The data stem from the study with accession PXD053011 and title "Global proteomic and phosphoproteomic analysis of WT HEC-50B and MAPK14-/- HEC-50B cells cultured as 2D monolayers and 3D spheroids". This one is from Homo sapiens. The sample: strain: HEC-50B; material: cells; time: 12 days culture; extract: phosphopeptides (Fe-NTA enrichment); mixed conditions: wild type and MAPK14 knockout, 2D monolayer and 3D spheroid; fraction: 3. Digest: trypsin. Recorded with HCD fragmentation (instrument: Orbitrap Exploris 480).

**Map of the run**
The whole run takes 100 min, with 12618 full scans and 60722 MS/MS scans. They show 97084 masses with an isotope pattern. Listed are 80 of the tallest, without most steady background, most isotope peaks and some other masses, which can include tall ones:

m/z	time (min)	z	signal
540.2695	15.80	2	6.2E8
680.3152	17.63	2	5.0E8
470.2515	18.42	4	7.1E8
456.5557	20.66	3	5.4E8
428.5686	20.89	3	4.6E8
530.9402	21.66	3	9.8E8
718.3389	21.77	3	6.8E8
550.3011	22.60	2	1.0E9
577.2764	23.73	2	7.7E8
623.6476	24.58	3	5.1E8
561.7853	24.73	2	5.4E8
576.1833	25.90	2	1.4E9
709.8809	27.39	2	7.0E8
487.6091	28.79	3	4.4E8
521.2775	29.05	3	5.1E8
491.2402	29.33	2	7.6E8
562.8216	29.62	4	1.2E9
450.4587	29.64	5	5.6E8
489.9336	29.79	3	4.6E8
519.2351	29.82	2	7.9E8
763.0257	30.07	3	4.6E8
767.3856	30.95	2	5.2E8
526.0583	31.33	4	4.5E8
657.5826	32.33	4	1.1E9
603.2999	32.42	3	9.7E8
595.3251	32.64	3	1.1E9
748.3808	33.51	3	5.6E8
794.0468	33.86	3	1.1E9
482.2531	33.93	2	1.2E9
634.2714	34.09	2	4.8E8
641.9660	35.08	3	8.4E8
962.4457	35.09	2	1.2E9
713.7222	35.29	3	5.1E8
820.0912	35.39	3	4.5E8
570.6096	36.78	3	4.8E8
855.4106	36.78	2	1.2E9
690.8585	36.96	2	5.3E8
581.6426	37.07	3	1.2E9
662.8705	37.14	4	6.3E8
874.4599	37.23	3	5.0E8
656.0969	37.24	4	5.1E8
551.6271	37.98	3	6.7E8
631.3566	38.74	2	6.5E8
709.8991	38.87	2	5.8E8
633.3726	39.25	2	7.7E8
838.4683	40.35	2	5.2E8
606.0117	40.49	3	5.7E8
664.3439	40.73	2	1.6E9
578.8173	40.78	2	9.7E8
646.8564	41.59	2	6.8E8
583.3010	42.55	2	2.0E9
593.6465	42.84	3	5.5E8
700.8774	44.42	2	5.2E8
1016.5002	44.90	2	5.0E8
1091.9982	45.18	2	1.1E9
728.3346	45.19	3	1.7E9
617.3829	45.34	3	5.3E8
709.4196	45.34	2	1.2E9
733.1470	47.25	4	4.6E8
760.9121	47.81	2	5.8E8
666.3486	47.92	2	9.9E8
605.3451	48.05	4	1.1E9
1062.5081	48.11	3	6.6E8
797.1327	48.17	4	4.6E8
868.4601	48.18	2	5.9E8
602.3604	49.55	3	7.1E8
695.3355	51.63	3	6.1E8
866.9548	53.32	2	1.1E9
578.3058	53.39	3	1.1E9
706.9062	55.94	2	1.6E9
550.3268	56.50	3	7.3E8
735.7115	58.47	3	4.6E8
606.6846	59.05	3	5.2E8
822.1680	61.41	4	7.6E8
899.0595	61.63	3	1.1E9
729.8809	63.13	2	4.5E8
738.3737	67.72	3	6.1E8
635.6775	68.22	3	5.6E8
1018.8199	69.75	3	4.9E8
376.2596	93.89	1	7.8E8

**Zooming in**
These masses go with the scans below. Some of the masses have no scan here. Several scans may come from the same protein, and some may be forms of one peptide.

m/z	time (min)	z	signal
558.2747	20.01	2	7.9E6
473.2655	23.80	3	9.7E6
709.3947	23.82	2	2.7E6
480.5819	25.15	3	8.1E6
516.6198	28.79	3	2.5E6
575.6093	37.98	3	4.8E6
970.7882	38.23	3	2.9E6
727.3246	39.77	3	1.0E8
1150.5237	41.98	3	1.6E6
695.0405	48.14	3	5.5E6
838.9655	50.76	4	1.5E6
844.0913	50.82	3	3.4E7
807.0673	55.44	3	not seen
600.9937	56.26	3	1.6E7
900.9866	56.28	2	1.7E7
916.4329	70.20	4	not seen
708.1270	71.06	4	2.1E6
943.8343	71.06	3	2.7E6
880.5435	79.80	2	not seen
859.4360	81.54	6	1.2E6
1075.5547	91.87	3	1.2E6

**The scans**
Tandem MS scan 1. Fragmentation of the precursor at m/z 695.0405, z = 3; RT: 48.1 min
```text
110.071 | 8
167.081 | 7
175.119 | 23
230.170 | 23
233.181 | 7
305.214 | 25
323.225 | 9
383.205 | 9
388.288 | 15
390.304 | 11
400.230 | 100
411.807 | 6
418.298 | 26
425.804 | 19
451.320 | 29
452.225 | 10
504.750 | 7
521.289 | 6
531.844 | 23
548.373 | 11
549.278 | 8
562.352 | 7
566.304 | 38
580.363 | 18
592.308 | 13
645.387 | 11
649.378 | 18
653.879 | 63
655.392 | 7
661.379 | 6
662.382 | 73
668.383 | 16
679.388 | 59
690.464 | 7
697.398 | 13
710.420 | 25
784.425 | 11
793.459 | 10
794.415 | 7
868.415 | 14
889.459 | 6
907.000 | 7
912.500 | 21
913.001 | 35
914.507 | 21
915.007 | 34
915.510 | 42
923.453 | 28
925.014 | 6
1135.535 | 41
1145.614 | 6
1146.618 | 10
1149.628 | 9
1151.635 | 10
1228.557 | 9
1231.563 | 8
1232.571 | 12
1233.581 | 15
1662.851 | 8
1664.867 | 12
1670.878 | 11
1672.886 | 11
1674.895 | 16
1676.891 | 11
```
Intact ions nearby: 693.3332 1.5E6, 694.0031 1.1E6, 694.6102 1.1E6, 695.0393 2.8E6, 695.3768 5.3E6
Suggested sequence: (+304.21)-IK(+304.21)PDEDLPS(+79.97)PGAR
Probability: 99%
What each peak is: {"175.119": "y1", "305.214": "tag ion", "383.205": "y4-NH3", "390.304": "a1", "400.230": "y4", "418.298": "b1", "425.804": "b2 2+", "531.844": "b4 2+", "566.304": "y6-H3PO4", "645.387": "internal-K(+304.21)PD", "653.879": "b6 2+", "662.382": "precursor-H3PO4 3+", "679.388": "y7-H3PO4", "710.420": "b7 2+", "784.425": "y12-H3PO4 2+", "793.459": "b9-H3PO4 2+", "794.415": "y8-H3PO4", "923.453": "y9-H3PO4", "1135.535": "y11-H3PO4"}

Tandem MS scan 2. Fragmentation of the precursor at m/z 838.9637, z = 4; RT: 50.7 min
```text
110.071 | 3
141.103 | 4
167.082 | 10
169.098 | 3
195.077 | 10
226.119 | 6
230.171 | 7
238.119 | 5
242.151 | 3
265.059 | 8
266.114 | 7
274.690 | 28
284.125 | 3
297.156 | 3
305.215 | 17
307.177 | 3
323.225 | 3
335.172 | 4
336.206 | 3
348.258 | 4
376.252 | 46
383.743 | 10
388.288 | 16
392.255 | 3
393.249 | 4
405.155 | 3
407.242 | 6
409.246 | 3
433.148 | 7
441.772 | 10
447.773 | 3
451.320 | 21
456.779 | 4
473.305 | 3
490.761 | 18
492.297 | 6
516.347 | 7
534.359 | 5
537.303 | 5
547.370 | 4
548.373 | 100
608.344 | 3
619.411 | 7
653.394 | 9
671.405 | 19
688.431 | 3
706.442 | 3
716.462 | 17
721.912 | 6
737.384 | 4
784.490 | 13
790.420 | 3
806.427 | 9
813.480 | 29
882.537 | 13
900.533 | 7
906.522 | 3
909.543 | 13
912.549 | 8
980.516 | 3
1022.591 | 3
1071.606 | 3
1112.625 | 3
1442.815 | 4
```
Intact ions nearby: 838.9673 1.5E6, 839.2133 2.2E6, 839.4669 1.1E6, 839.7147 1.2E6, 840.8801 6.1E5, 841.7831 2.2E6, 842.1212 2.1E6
Suggested sequence: (+304.21)-APPTLQAETATK(+304.21)PQATSAPS(+79.97)PAPK(+304.21)
Probability: 99%
What each peak is: {"141.103": "internal-AP-CO", "169.098": "internal-AP", "226.119": "internal-PQ", "242.151": "internal-LQ", "265.059": "internal-PS(+79.97)", "274.690": "y2 2+", "297.156": "internal-PQA", "305.215": "tag ion", "348.258": "a1", "376.252": "b1", "393.249": "y5-H3PO4 2+", "409.246": "internal-PPTL", "433.148": "internal-APS(+79.97)P", "441.772": "y6-H3PO4 2+", "451.320": "y1", "473.305": "b2", "490.761": "y6 2+", "516.347": "internal-TK(+304.21)-H2O", "534.359": "internal-TK(+304.21)", "537.303": "internal-PPTLQ", "548.373": "y2", "608.344": "internal-PPTLQA", "619.411": "y3", "653.394": "b4-H2O", "671.405": "b4", "706.442": "internal-TATK(+304.21)", "716.462": "y4", "784.490": "b5", "882.537": "y6-H3PO4", "900.533": "b12-H2O 2+", "909.543": "b12 2+", "912.549": "b6", "980.516": "y6", "1112.625": "b8"}

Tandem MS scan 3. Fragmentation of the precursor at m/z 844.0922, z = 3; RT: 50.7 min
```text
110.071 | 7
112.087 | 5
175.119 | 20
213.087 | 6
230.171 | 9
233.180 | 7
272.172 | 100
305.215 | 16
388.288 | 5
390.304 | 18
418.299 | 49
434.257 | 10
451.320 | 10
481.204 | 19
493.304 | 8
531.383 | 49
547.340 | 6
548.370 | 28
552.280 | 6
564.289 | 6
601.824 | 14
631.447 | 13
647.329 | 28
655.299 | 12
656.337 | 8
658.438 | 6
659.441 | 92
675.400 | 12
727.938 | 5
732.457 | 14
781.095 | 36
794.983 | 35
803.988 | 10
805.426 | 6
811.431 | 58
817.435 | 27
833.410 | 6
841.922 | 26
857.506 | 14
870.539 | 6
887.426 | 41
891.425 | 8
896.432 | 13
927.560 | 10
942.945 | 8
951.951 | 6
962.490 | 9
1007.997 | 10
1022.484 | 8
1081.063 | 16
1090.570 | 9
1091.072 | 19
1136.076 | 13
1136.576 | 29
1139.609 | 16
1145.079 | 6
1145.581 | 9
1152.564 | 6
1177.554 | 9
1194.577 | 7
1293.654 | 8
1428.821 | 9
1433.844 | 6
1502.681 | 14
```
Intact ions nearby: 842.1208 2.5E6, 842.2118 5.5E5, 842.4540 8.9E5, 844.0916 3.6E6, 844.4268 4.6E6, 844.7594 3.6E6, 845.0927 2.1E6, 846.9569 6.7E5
Suggested sequence: (+304.21)-LLQPGGGPDVGTGAPRPGC(+57.02)S(+79.97)PR
Probability: 90%
What each peak is: {"112.087": "Imm-R-NH3", "175.119": "y1", "213.087": "internal-PD", "272.172": "y2", "305.215": "tag ion", "390.304": "a1", "418.299": "b1", "481.204": "internal-PGGGPD", "531.383": "b2", "631.447": "a3", "647.329": "y13-H3PO4 2+", "655.299": "y6-H3PO4", "659.441": "b3", "811.431": "precursor-H3PO4 3+", "870.539": "b6", "887.426": "y19-H3PO4 2+", "927.560": "b7", "1007.997": "y21-H3PO4 2+", "1081.063": "b20-H3PO4 2+", "1194.577": "y12-H3PO4", "1293.654": "y13-H3PO4"}

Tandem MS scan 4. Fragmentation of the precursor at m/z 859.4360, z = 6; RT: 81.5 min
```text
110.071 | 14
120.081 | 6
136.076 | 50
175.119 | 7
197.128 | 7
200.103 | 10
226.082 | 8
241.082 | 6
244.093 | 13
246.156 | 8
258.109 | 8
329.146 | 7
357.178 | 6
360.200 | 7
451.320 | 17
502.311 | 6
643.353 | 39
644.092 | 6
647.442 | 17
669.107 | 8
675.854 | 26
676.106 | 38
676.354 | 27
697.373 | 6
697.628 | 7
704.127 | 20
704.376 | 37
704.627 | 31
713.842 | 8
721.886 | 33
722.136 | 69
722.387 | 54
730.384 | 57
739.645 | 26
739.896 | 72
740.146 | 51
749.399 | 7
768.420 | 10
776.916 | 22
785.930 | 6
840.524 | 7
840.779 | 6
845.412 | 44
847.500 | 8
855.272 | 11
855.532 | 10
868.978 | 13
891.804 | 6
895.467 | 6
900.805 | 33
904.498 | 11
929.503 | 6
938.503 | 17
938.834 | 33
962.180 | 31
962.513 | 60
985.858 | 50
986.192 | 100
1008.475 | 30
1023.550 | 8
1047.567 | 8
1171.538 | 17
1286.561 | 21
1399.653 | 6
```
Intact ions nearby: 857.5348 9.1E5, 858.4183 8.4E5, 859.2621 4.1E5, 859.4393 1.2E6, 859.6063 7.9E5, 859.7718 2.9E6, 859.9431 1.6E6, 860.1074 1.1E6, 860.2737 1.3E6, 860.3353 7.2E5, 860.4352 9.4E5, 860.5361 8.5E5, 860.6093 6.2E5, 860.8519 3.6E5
Suggested sequence: (+304.21)-K(+304.21)HEAFESDLAAHQDRVEQIAAIAQELNELDYYDSPSVNAR
Probability: 90%
What each peak is: {"110.071": "Imm-H", "120.081": "Imm-F", "136.076": "Imm-Y", "175.119": "y1", "246.156": "y2", "329.146": "internal-AQE", "357.178": "internal-VEQ", "360.200": "y3", "502.311": "b3 2+", "643.353": "y6", "713.842": "y38 6+", "730.384": "y7", "776.916": "b8 2+", "845.412": "y8", "868.978": "b10 2+", "900.805": "b18 3+", "904.498": "b11 2+", "938.503": "b19 3+", "938.834": "b19 3+ isotope", "962.180": "b20 3+", "962.513": "b20 3+ isotope", "985.858": "b21 3+", "986.192": "b21 3+ isotope", "1008.475": "y9", "1023.550": "b22 3+", "1171.538": "y10", "1286.561": "y11", "1399.653": "y12"}

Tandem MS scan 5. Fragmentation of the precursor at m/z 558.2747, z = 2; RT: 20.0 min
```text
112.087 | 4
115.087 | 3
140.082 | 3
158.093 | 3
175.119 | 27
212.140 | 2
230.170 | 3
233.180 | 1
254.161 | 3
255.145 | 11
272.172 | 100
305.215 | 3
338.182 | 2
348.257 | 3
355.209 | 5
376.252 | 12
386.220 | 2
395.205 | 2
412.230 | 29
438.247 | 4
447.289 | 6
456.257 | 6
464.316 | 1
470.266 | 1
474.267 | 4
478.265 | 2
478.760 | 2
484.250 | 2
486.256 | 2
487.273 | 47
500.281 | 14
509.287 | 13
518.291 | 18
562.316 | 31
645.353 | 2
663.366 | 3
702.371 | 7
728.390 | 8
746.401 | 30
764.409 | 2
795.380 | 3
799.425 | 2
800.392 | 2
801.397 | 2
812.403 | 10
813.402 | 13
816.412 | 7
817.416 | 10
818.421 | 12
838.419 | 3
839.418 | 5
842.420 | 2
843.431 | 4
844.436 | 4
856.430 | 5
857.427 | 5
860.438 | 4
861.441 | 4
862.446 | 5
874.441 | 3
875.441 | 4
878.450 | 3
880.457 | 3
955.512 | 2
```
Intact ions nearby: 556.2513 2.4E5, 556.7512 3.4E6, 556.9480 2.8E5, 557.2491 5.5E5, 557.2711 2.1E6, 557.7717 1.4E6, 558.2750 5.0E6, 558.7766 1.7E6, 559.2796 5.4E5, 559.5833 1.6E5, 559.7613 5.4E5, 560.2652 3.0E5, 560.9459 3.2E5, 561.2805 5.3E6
Suggested sequence: (+304.21)-AADTT(+79.97)PR
Probability: 99%
What each peak is: {"112.087": "Imm-R-NH3", "158.093": "y1-NH3", "175.119": "y1", "254.161": "y2-H2O", "255.145": "y2-NH3", "272.172": "y2", "305.215": "tag ion", "348.257": "a1", "355.209": "y3-H3PO4", "376.252": "b1", "447.289": "b2", "456.257": "y4-H3PO4", "509.287": "precursor-H3PO4 2+", "562.316": "b3", "645.353": "b4-H2O", "663.366": "b4", "746.401": "b5-H3PO4"}

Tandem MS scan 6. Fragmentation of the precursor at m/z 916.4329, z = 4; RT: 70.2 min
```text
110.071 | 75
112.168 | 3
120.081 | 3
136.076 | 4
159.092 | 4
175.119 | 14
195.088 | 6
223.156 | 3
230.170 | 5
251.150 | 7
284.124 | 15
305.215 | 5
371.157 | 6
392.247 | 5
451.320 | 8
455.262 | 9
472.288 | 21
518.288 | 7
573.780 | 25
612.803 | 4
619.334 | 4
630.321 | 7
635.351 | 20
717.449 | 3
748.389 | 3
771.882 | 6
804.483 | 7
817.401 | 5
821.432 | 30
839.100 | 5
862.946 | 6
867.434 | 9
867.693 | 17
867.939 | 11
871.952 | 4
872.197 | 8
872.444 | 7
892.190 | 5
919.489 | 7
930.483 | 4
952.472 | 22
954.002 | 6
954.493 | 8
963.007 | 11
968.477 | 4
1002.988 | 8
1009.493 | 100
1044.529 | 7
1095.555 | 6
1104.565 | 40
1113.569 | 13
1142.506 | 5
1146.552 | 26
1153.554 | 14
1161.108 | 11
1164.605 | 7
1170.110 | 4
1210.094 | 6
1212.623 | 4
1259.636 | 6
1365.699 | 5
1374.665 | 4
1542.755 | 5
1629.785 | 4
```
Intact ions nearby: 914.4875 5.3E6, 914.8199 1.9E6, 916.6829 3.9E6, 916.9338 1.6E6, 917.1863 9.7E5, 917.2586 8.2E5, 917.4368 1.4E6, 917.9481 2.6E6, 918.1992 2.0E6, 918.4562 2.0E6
Suggested sequence: (+304.21)-SGS(+79.97)TES(+79.97)LNPRPQTTISPADLHGMWYPTVR
Probability: 65%
Close rivals: (+304.21)-SGST(+79.97)ES(+79.97)LNPRPQTTISPADLHGMWYPTVR (5%); (+304.21)-SGS(+79.97)TESLNPRPQTTIS(+79.97)PADLHGMWYPTVR (5%)
What each peak is under the best match: {"110.071": "Imm-H", "136.076": "Imm-Y", "159.092": "Imm-W", "175.119": "y1", "195.088": "internal-HG", "223.156": "internal-LH-CO", "251.150": "internal-LH", "284.124": "internal-PAD", "305.215": "tag ion", "371.157": "internal-SPAD", "392.247": "b1", "455.262": "y4-NH3", "472.288": "y4", "518.288": "b3-H3PO4", "573.780": "y9 2+", "619.334": "b4-H3PO4", "630.321": "y10 2+", "635.351": "y5", "771.882": "y13 2+", "821.432": "y6", "952.472": "y7", "968.477": "b15-H3PO4 2+", "1009.493": "y8", "1142.506": "b8-H3PO4", "1146.552": "y9", "1153.554": "b19-H3PO4 2+", "1210.094": "b20-H3PO4 2+", "1259.636": "y10", "1374.665": "y11", "1542.755": "y13", "1629.785": "y14"}

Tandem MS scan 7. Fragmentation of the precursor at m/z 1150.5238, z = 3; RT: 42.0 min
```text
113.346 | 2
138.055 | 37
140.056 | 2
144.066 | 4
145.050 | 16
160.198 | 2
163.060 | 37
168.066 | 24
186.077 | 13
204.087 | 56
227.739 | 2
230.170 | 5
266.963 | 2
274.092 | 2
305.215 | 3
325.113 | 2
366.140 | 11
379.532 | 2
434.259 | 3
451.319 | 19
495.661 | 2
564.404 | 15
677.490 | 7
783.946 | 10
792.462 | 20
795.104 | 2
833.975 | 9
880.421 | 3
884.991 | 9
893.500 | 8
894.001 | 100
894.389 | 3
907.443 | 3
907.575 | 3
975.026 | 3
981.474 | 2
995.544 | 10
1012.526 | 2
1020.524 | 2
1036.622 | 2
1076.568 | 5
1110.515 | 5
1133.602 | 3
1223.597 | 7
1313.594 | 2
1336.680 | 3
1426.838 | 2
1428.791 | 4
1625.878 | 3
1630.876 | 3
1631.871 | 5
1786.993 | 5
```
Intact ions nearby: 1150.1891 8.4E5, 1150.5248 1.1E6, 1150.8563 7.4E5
Suggested sequence: (+304.21)-EN(+1864.63)ETEIIK(+304.21) picked at isotope +1
Probability: 90%
What each peak is: {"138.055": "oxonium HexNAc fragment", "144.066": "oxonium HexNAc fragment", "168.066": "oxonium HexNAc-2H2O", "186.077": "oxonium HexNAc-H2O", "204.087": "oxonium HexNAc", "305.215": "tag ion", "366.140": "oxonium HexHexNAc", "434.259": "b1", "451.319": "y1", "564.404": "y2", "677.490": "y3", "792.462": "Y0 2+", "894.001": "Y1 2+", "907.443": "b5", "907.575": "y5", "995.544": "Y2 2+", "1020.524": "b6", "1036.622": "y6", "1076.568": "Y3 2+", "1133.602": "b7", "1786.993": "Y1"}

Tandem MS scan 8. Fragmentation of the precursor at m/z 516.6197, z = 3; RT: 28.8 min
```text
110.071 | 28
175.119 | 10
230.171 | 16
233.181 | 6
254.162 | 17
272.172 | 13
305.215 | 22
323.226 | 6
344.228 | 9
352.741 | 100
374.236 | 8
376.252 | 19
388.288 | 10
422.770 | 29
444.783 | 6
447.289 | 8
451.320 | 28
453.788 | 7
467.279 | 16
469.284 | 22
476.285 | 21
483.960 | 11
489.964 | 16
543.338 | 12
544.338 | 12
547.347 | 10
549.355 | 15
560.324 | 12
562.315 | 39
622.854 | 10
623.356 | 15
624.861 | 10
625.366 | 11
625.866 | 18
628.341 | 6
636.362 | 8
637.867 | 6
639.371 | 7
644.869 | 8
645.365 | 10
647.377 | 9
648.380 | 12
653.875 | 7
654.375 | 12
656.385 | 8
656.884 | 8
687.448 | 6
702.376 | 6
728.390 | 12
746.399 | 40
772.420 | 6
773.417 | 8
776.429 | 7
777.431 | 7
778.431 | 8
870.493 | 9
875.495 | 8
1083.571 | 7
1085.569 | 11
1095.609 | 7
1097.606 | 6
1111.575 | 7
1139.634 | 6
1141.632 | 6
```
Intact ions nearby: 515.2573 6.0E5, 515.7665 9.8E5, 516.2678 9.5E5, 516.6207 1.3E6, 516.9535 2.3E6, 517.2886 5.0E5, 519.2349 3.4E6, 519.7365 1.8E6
Relative to scan 5, the neutral mass is about 432.30 Da heavier. The peaks in common include scan 5's b1, b2 and b3.
Suggested sequence: (+304.21)-AADTT(+79.97)PRK(+304.21)
Probability: 95%
What each peak is: {"305.215": "tag ion", "344.228": "y3-NH3 2+", "352.741": "y3 2+", "376.252": "b1", "444.783": "y5-H3PO4 2+", "447.289": "b2", "451.320": "y1", "483.960": "precursor-H3PO4 3+", "562.315": "b3", "687.448": "y3-NH3", "746.399": "b5-H3PO4"}

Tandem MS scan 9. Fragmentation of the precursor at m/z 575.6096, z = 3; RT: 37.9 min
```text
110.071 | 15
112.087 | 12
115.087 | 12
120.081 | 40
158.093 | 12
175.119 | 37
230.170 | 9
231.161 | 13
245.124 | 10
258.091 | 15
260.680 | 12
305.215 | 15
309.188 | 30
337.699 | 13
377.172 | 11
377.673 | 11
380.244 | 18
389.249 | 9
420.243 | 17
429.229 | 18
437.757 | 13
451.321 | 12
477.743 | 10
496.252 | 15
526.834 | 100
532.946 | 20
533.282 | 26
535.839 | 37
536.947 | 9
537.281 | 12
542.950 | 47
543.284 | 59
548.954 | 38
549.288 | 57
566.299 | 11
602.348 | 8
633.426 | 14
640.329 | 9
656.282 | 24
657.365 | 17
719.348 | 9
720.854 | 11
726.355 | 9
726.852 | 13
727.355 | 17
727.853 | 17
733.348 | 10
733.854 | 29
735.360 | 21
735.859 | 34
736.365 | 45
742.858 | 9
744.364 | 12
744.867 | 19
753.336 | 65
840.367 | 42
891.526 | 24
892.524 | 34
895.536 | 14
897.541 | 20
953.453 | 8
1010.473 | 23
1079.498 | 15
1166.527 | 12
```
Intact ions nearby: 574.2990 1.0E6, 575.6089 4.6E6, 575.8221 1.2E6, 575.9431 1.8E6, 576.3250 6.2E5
Suggested sequence: (+304.21)-RSS(+79.97)GISPC(+57.02)FSSR
Probability: 80%
Close rivals: (+304.21)-RS(+79.97)SGISPC(+57.02)FSSR (20%)
What each peak is under the best match: {"112.087": "Imm-R-NH3", "120.081": "Imm-F", "158.093": "y1-NH3", "175.119": "y1", "231.161": "b1 2+", "245.124": "y2-NH3", "305.215": "tag ion", "309.188": "b3-H3PO4 2+", "337.699": "b4-H3PO4 2+", "377.172": "y6 2+", "437.757": "b6-H3PO4 2+", "477.743": "b6-H2O 2+", "496.252": "y4", "542.950": "precursor-H3PO4 3+", "543.284": "precursor-H3PO4 3+ isotope", "566.299": "b8-H3PO4 2+", "656.282": "y5", "753.336": "y6", "840.367": "y7", "953.453": "y8", "1010.473": "y9", "1079.498": "y10-H3PO4", "1166.527": "y11-H3PO4"}

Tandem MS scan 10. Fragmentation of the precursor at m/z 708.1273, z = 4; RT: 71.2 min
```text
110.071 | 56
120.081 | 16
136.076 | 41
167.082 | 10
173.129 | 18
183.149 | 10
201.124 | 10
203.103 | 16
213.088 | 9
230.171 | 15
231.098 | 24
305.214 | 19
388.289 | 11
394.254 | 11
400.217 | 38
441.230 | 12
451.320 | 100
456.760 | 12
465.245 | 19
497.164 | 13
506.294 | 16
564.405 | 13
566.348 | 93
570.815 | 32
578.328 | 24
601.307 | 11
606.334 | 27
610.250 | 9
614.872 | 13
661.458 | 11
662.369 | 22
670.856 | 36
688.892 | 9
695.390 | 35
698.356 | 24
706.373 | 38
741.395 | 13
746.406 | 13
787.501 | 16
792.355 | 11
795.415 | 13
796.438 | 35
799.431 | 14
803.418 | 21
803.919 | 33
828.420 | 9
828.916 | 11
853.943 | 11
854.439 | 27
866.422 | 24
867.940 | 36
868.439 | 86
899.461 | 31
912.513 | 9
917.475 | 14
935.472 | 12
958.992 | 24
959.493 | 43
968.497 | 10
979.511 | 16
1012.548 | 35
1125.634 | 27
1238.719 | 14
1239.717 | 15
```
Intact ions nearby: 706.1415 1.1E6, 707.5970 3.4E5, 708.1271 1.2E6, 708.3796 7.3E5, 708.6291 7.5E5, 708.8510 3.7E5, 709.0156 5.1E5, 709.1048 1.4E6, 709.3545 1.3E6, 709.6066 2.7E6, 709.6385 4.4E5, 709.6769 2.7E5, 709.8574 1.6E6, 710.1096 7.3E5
Suggested sequence: (+304.21)-C(+57.02)IYSALILHDDEVTVTEDK(+304.21)
Probability: 99%
What each peak is: {"110.071": "Imm-H", "136.076": "Imm-Y", "173.129": "internal-VT-CO", "201.124": "internal-VT", "203.103": "internal-TE-CO", "213.088": "internal-TE-H2O", "231.098": "internal-TE", "305.214": "tag ion", "451.320": "y1", "465.245": "b1", "497.164": "internal-HDDE", "566.348": "y2", "578.328": "b2", "695.390": "y3", "741.395": "b3", "796.438": "y4", "803.418": "b11 2+", "803.919": "b11 2+ isotope", "828.420": "b4", "867.940": "b12 2+", "899.461": "b5", "917.475": "b13 2+", "958.992": "b14-H2O 2+", "959.493": "b14-H2O 2+ isotope", "1012.548": "b6", "1125.634": "b7", "1238.719": "b8", "1239.717": "b8 isotope"}

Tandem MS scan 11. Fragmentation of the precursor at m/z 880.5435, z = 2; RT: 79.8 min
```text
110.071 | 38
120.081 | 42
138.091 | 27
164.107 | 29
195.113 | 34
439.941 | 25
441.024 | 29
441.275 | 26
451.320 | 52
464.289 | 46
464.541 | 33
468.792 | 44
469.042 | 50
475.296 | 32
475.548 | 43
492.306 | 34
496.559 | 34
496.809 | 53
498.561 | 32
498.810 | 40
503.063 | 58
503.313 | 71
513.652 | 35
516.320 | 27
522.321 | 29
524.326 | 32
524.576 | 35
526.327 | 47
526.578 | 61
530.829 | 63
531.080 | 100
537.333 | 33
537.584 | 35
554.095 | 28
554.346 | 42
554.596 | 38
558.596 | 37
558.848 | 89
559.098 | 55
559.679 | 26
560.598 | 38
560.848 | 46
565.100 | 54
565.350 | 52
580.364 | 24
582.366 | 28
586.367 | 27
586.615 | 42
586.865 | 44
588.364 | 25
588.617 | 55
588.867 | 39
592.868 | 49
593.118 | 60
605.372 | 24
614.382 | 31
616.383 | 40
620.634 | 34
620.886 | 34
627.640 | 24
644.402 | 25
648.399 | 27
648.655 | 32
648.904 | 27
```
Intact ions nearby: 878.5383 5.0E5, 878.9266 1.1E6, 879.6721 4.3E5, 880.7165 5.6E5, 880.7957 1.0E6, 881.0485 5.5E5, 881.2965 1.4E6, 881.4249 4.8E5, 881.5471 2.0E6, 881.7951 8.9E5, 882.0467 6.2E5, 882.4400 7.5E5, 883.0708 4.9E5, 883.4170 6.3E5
Suggested sequence: no reliable match

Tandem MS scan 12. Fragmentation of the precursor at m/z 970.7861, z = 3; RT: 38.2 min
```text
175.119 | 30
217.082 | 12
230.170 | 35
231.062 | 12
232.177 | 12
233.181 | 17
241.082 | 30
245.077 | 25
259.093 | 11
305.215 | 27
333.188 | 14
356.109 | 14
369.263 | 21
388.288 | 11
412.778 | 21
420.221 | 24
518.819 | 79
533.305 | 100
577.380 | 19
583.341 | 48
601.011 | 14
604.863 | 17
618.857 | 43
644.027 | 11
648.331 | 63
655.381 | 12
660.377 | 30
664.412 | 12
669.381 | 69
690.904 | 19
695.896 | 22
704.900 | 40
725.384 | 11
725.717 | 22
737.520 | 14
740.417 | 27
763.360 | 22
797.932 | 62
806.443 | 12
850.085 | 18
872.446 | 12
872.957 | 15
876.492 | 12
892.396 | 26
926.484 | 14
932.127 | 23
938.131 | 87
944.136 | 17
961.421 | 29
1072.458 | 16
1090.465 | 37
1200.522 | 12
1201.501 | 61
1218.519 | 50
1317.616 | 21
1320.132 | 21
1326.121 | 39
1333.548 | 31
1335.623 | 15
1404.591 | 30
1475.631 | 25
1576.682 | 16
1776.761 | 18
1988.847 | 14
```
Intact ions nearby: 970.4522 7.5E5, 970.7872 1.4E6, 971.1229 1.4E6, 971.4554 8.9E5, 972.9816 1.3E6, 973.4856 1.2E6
Suggested sequence: (+304.21)-K(+304.21)SPDEATAADQES(+79.97)EDDLSASR
Probability: 99%
What each peak is: {"175.119": "y1", "217.082": "internal-DE-CO", "231.062": "internal-DD", "245.077": "internal-DE", "305.215": "tag ion", "333.188": "y3", "369.263": "b1 2+", "412.778": "b2 2+", "420.221": "y4", "518.819": "b4 2+", "533.305": "y5", "583.341": "b5 2+", "618.857": "b6 2+", "648.331": "y6", "660.377": "b7-H2O 2+", "669.381": "b7 2+", "695.896": "b8-H2O 2+", "704.900": "b8 2+", "737.520": "b1", "740.417": "b9 2+", "763.360": "y7", "797.932": "b10 2+", "892.396": "y8", "926.484": "b12 2+", "938.131": "precursor-H3PO4 3+", "961.421": "y9-H3PO4", "1090.465": "y10-H3PO4", "1218.519": "y11-H3PO4", "1333.548": "y12-H3PO4", "1404.591": "y13-H3PO4", "1475.631": "y14-H3PO4", "1576.682": "y15-H3PO4", "1776.761": "y17-H3PO4", "1988.847": "y19-H3PO4"}

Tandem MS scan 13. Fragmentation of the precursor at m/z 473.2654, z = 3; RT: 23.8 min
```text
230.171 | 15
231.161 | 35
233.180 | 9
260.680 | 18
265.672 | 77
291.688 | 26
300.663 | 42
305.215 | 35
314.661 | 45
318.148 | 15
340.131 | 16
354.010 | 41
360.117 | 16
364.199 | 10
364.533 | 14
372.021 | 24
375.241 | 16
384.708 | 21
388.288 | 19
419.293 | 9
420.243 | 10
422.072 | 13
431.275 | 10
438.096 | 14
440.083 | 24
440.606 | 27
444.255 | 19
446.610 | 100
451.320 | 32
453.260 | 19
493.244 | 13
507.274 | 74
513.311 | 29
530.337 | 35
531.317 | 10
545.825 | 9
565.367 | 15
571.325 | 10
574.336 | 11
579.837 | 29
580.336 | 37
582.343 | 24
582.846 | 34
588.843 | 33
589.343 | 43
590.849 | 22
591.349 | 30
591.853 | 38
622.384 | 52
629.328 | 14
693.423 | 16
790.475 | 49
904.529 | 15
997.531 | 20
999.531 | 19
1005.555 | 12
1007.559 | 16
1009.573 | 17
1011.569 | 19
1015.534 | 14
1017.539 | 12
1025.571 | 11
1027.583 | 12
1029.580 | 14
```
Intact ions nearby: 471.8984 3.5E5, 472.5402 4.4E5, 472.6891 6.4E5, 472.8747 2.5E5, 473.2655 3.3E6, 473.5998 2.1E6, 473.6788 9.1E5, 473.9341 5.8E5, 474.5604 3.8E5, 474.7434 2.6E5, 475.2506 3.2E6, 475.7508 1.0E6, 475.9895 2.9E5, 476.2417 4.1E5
Suggested sequence: (+304.21)-RS(+79.97)PAGNK(+304.21)
Probability: 99%
What each peak is: {"231.161": "b1 2+", "265.672": "b2-H3PO4 2+", "305.215": "tag ion", "314.661": "b2 2+", "440.606": "precursor-H3PO4 3+", "451.320": "y1", "530.337": "b2-H3PO4", "565.367": "y2", "622.384": "y3", "693.423": "y4", "790.475": "y5"}

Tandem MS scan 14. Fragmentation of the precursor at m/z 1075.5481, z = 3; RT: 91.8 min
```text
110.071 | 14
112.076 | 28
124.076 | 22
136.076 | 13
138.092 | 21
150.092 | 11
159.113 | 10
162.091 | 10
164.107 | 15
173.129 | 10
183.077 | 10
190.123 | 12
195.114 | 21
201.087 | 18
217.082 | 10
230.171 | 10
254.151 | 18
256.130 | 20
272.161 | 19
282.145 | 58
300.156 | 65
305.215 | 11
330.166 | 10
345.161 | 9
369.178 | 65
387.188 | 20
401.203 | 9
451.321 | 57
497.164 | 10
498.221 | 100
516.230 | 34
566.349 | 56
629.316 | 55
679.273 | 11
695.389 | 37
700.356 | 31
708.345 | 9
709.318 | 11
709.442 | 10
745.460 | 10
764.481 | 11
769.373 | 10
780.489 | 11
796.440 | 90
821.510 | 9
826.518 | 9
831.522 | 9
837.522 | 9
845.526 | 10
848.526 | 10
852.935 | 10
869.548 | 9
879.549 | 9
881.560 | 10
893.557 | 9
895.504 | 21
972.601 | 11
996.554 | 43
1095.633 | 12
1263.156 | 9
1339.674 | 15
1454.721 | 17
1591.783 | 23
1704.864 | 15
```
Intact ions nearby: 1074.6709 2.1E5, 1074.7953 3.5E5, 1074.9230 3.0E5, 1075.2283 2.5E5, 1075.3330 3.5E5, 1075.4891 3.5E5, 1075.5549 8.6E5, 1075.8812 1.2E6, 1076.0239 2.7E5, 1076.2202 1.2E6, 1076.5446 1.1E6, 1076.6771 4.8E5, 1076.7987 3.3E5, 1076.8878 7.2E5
Against scan 10, this peptide measures about 395.14 Da heavier. Recurring here: that scan's y1, y2, y3 and y4.
Suggested sequence: (+42.01)-ASVSELAC(+57.02)IYSALILHDDEVTVTEDK(+304.21)
Probability: 99%
What each peak is: {"110.071": "Imm-H", "136.076": "Imm-Y", "183.077": "b2-H2O", "201.087": "b2", "217.082": "internal-SE", "272.161": "a3", "282.145": "b3-H2O", "300.156": "b3", "305.215": "tag ion", "330.166": "internal-SEL", "345.161": "internal-LAC(+57.02)", "369.178": "b4-H2O", "387.188": "b4", "401.203": "internal-SELA", "451.321": "y1", "497.164": "internal-HDDE", "498.221": "b5-H2O", "516.230": "b5", "566.349": "y2", "629.316": "b6", "695.389": "y3", "700.356": "b7", "796.440": "y4", "852.935": "y12 2+", "895.504": "y5", "996.554": "y6", "1095.633": "y7", "1263.156": "y19 2+", "1454.721": "y10", "1591.783": "y11", "1704.864": "y12"}

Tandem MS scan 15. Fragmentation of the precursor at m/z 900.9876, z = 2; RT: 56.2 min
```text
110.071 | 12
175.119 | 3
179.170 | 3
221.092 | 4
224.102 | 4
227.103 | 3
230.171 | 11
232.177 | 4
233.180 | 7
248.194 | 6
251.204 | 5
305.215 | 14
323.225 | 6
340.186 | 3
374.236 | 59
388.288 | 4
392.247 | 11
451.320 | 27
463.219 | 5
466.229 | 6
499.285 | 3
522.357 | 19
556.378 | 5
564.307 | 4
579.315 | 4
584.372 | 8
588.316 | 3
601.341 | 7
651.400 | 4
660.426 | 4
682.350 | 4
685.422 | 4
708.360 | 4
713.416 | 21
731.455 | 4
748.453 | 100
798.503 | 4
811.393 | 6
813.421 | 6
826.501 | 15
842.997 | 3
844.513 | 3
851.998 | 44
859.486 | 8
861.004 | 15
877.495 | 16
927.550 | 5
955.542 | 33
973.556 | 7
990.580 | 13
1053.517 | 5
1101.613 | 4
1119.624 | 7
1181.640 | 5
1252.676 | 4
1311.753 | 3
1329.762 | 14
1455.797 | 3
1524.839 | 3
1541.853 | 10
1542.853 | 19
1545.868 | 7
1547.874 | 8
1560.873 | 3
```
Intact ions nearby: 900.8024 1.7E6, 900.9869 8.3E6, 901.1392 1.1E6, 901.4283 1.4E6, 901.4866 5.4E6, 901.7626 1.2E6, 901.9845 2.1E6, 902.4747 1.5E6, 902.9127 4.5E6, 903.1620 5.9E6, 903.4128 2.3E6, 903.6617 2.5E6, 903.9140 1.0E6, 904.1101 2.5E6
Suggested sequence: (+304.21)-S(+79.97)PLELEPEAK(+304.21)
Probability: 99%
What each peak is: {"227.103": "internal-EP", "305.215": "tag ion", "340.186": "internal-PLE", "451.320": "y1", "522.357": "y2", "584.372": "b3-H3PO4", "651.400": "y3", "682.350": "b3", "713.416": "b4-H3PO4", "748.453": "y4", "811.393": "b4", "826.501": "b5-H3PO4", "851.998": "precursor-H3PO4 2+", "859.486": "y5-H2O", "877.495": "y5", "955.542": "b6-H3PO4", "973.556": "y6-NH3", "990.580": "y6", "1053.517": "b6", "1101.613": "y7-H2O", "1119.624": "y7", "1181.640": "b8-H3PO4", "1252.676": "b9-H3PO4", "1311.753": "y9-H2O", "1329.762": "y9"}

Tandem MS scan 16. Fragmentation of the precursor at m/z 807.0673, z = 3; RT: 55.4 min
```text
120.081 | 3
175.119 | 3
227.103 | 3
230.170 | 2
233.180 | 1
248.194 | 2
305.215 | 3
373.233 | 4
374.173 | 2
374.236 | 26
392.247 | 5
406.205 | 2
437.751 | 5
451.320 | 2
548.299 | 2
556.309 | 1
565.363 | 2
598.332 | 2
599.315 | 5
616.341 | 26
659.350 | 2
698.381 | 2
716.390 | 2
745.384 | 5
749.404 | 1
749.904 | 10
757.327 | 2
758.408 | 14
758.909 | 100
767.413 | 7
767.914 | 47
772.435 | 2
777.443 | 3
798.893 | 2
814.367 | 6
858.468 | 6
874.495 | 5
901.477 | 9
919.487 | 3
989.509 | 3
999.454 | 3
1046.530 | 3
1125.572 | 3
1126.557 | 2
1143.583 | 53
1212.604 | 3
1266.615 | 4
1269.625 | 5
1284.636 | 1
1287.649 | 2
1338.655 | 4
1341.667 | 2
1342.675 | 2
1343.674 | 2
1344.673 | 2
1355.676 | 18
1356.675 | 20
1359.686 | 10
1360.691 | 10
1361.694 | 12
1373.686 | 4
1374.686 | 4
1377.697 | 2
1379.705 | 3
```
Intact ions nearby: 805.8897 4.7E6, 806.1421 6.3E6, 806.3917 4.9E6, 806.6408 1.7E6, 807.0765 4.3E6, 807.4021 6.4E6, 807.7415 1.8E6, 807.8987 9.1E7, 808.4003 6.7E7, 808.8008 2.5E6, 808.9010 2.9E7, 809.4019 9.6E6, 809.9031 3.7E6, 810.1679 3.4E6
Suggested sequence: (+304.21)-SSS(+79.97)PAPEFLASSPPDNK(+304.21)
Probability: 80%
Close rivals: (+304.21)-SS(+79.97)SPAPEFLASSPPDNK(+304.21) (10%)
What each peak is under the best match: {"120.081": "Imm-F", "305.215": "tag ion", "392.247": "b1", "437.751": "y5 2+", "451.320": "y1", "548.299": "b3-H3PO4", "565.363": "y2", "716.390": "b5-H3PO4", "777.443": "y4", "814.367": "b5", "874.495": "y5"}

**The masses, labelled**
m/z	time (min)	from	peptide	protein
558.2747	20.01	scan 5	(+304.21)-AADTT(+79.97)PR	POM121 (or a close relative)
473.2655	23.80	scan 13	(+304.21)-RS(+79.97)PAGNK(+304.21)	FARP1
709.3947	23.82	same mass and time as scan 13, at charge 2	(+304.21)-RS(+79.97)PAGNK(+304.21)	FARP1
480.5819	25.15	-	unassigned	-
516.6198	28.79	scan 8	(+304.21)-AADTT(+79.97)PRK(+304.21)	POM121 (or a close relative)
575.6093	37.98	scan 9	(+304.21)-RSS(+79.97)GISPC(+57.02)FSSR (site uncertain)	GLI3
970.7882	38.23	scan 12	(+304.21)-K(+304.21)SPDEATAADQES(+79.97)EDDLSASR	FARP1
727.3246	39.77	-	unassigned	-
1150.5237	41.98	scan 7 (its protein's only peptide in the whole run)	(+304.21)-EN(+1864.63)ETEIIK(+304.21) picked at isotope +1	ATP11B (or a close relative) (rests on one peptide)
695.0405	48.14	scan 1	(+304.21)-IK(+304.21)PDEDLPS(+79.97)PGAR	GLI3
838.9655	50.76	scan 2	(+304.21)-APPTLQAETATK(+304.21)PQATSAPS(+79.97)PAPK(+304.21)	POM121 (or a close relative)
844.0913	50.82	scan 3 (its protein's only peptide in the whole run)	(+304.21)-LLQPGGGPDVGTGAPRPGC(+57.02)S(+79.97)PR	TOR4A (rests on one peptide)
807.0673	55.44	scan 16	(+304.21)-SSS(+79.97)PAPEFLASSPPDNK(+304.21) (site uncertain)	FARP1
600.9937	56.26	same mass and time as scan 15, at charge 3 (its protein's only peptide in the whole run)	(+304.21)-S(+79.97)PLELEPEAK(+304.21)	DDB2 (rests on one peptide)
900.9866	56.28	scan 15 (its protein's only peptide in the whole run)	(+304.21)-S(+79.97)PLELEPEAK(+304.21)	DDB2 (rests on one peptide)
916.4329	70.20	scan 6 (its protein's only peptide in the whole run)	(+304.21)-SGS(+79.97)TES(+79.97)LNPRPQTTISPADLHGMWYPTVR (uncertain)	COG3, if the peptide is right (rests on one peptide)
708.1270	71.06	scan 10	(+304.21)-C(+57.02)IYSALILHDDEVTVTEDK(+304.21)	RPLP1
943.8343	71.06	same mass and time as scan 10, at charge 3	(+304.21)-C(+57.02)IYSALILHDDEVTVTEDK(+304.21)	RPLP1
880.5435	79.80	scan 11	unassigned	-
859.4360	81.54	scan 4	(+304.21)-K(+304.21)HEAFESDLAAHQDRVEQIAAIAQELNELDYYDSPSVNAR	ACTN1
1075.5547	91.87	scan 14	(+42.01)-ASVSELAC(+57.02)IYSALILHDDEVTVTEDK(+304.21)	RPLP1

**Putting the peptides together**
- Scans 1 and 9: 2 peptides of Transcriptional activator GLI3 (GLI3, P10071). These scans cover residues 437-449 and 863-874 of its 1580 residues.
- Scans 2, 5 and 8: 3 peptides of Nuclear envelope pore membrane protein POM 121 (POM121, Q96HA1). These scans cover residues 481-488 and 678-701 of its 1249 residues. Each could also come from a close relative.
- Scans 10 and 14: 2 peptides of Large ribosomal subunit protein P1 (RPLP1, P05386). These scans cover residues 2-27 of its 114 residues.
- Scans 12, 13 and 16: 3 peptides of FERM, ARHGEF and pleckstrin domain-containing protein 1 (FARP1, Q9Y4F1). These scans cover residues 432-438 and 861-897 of its 1045 residues.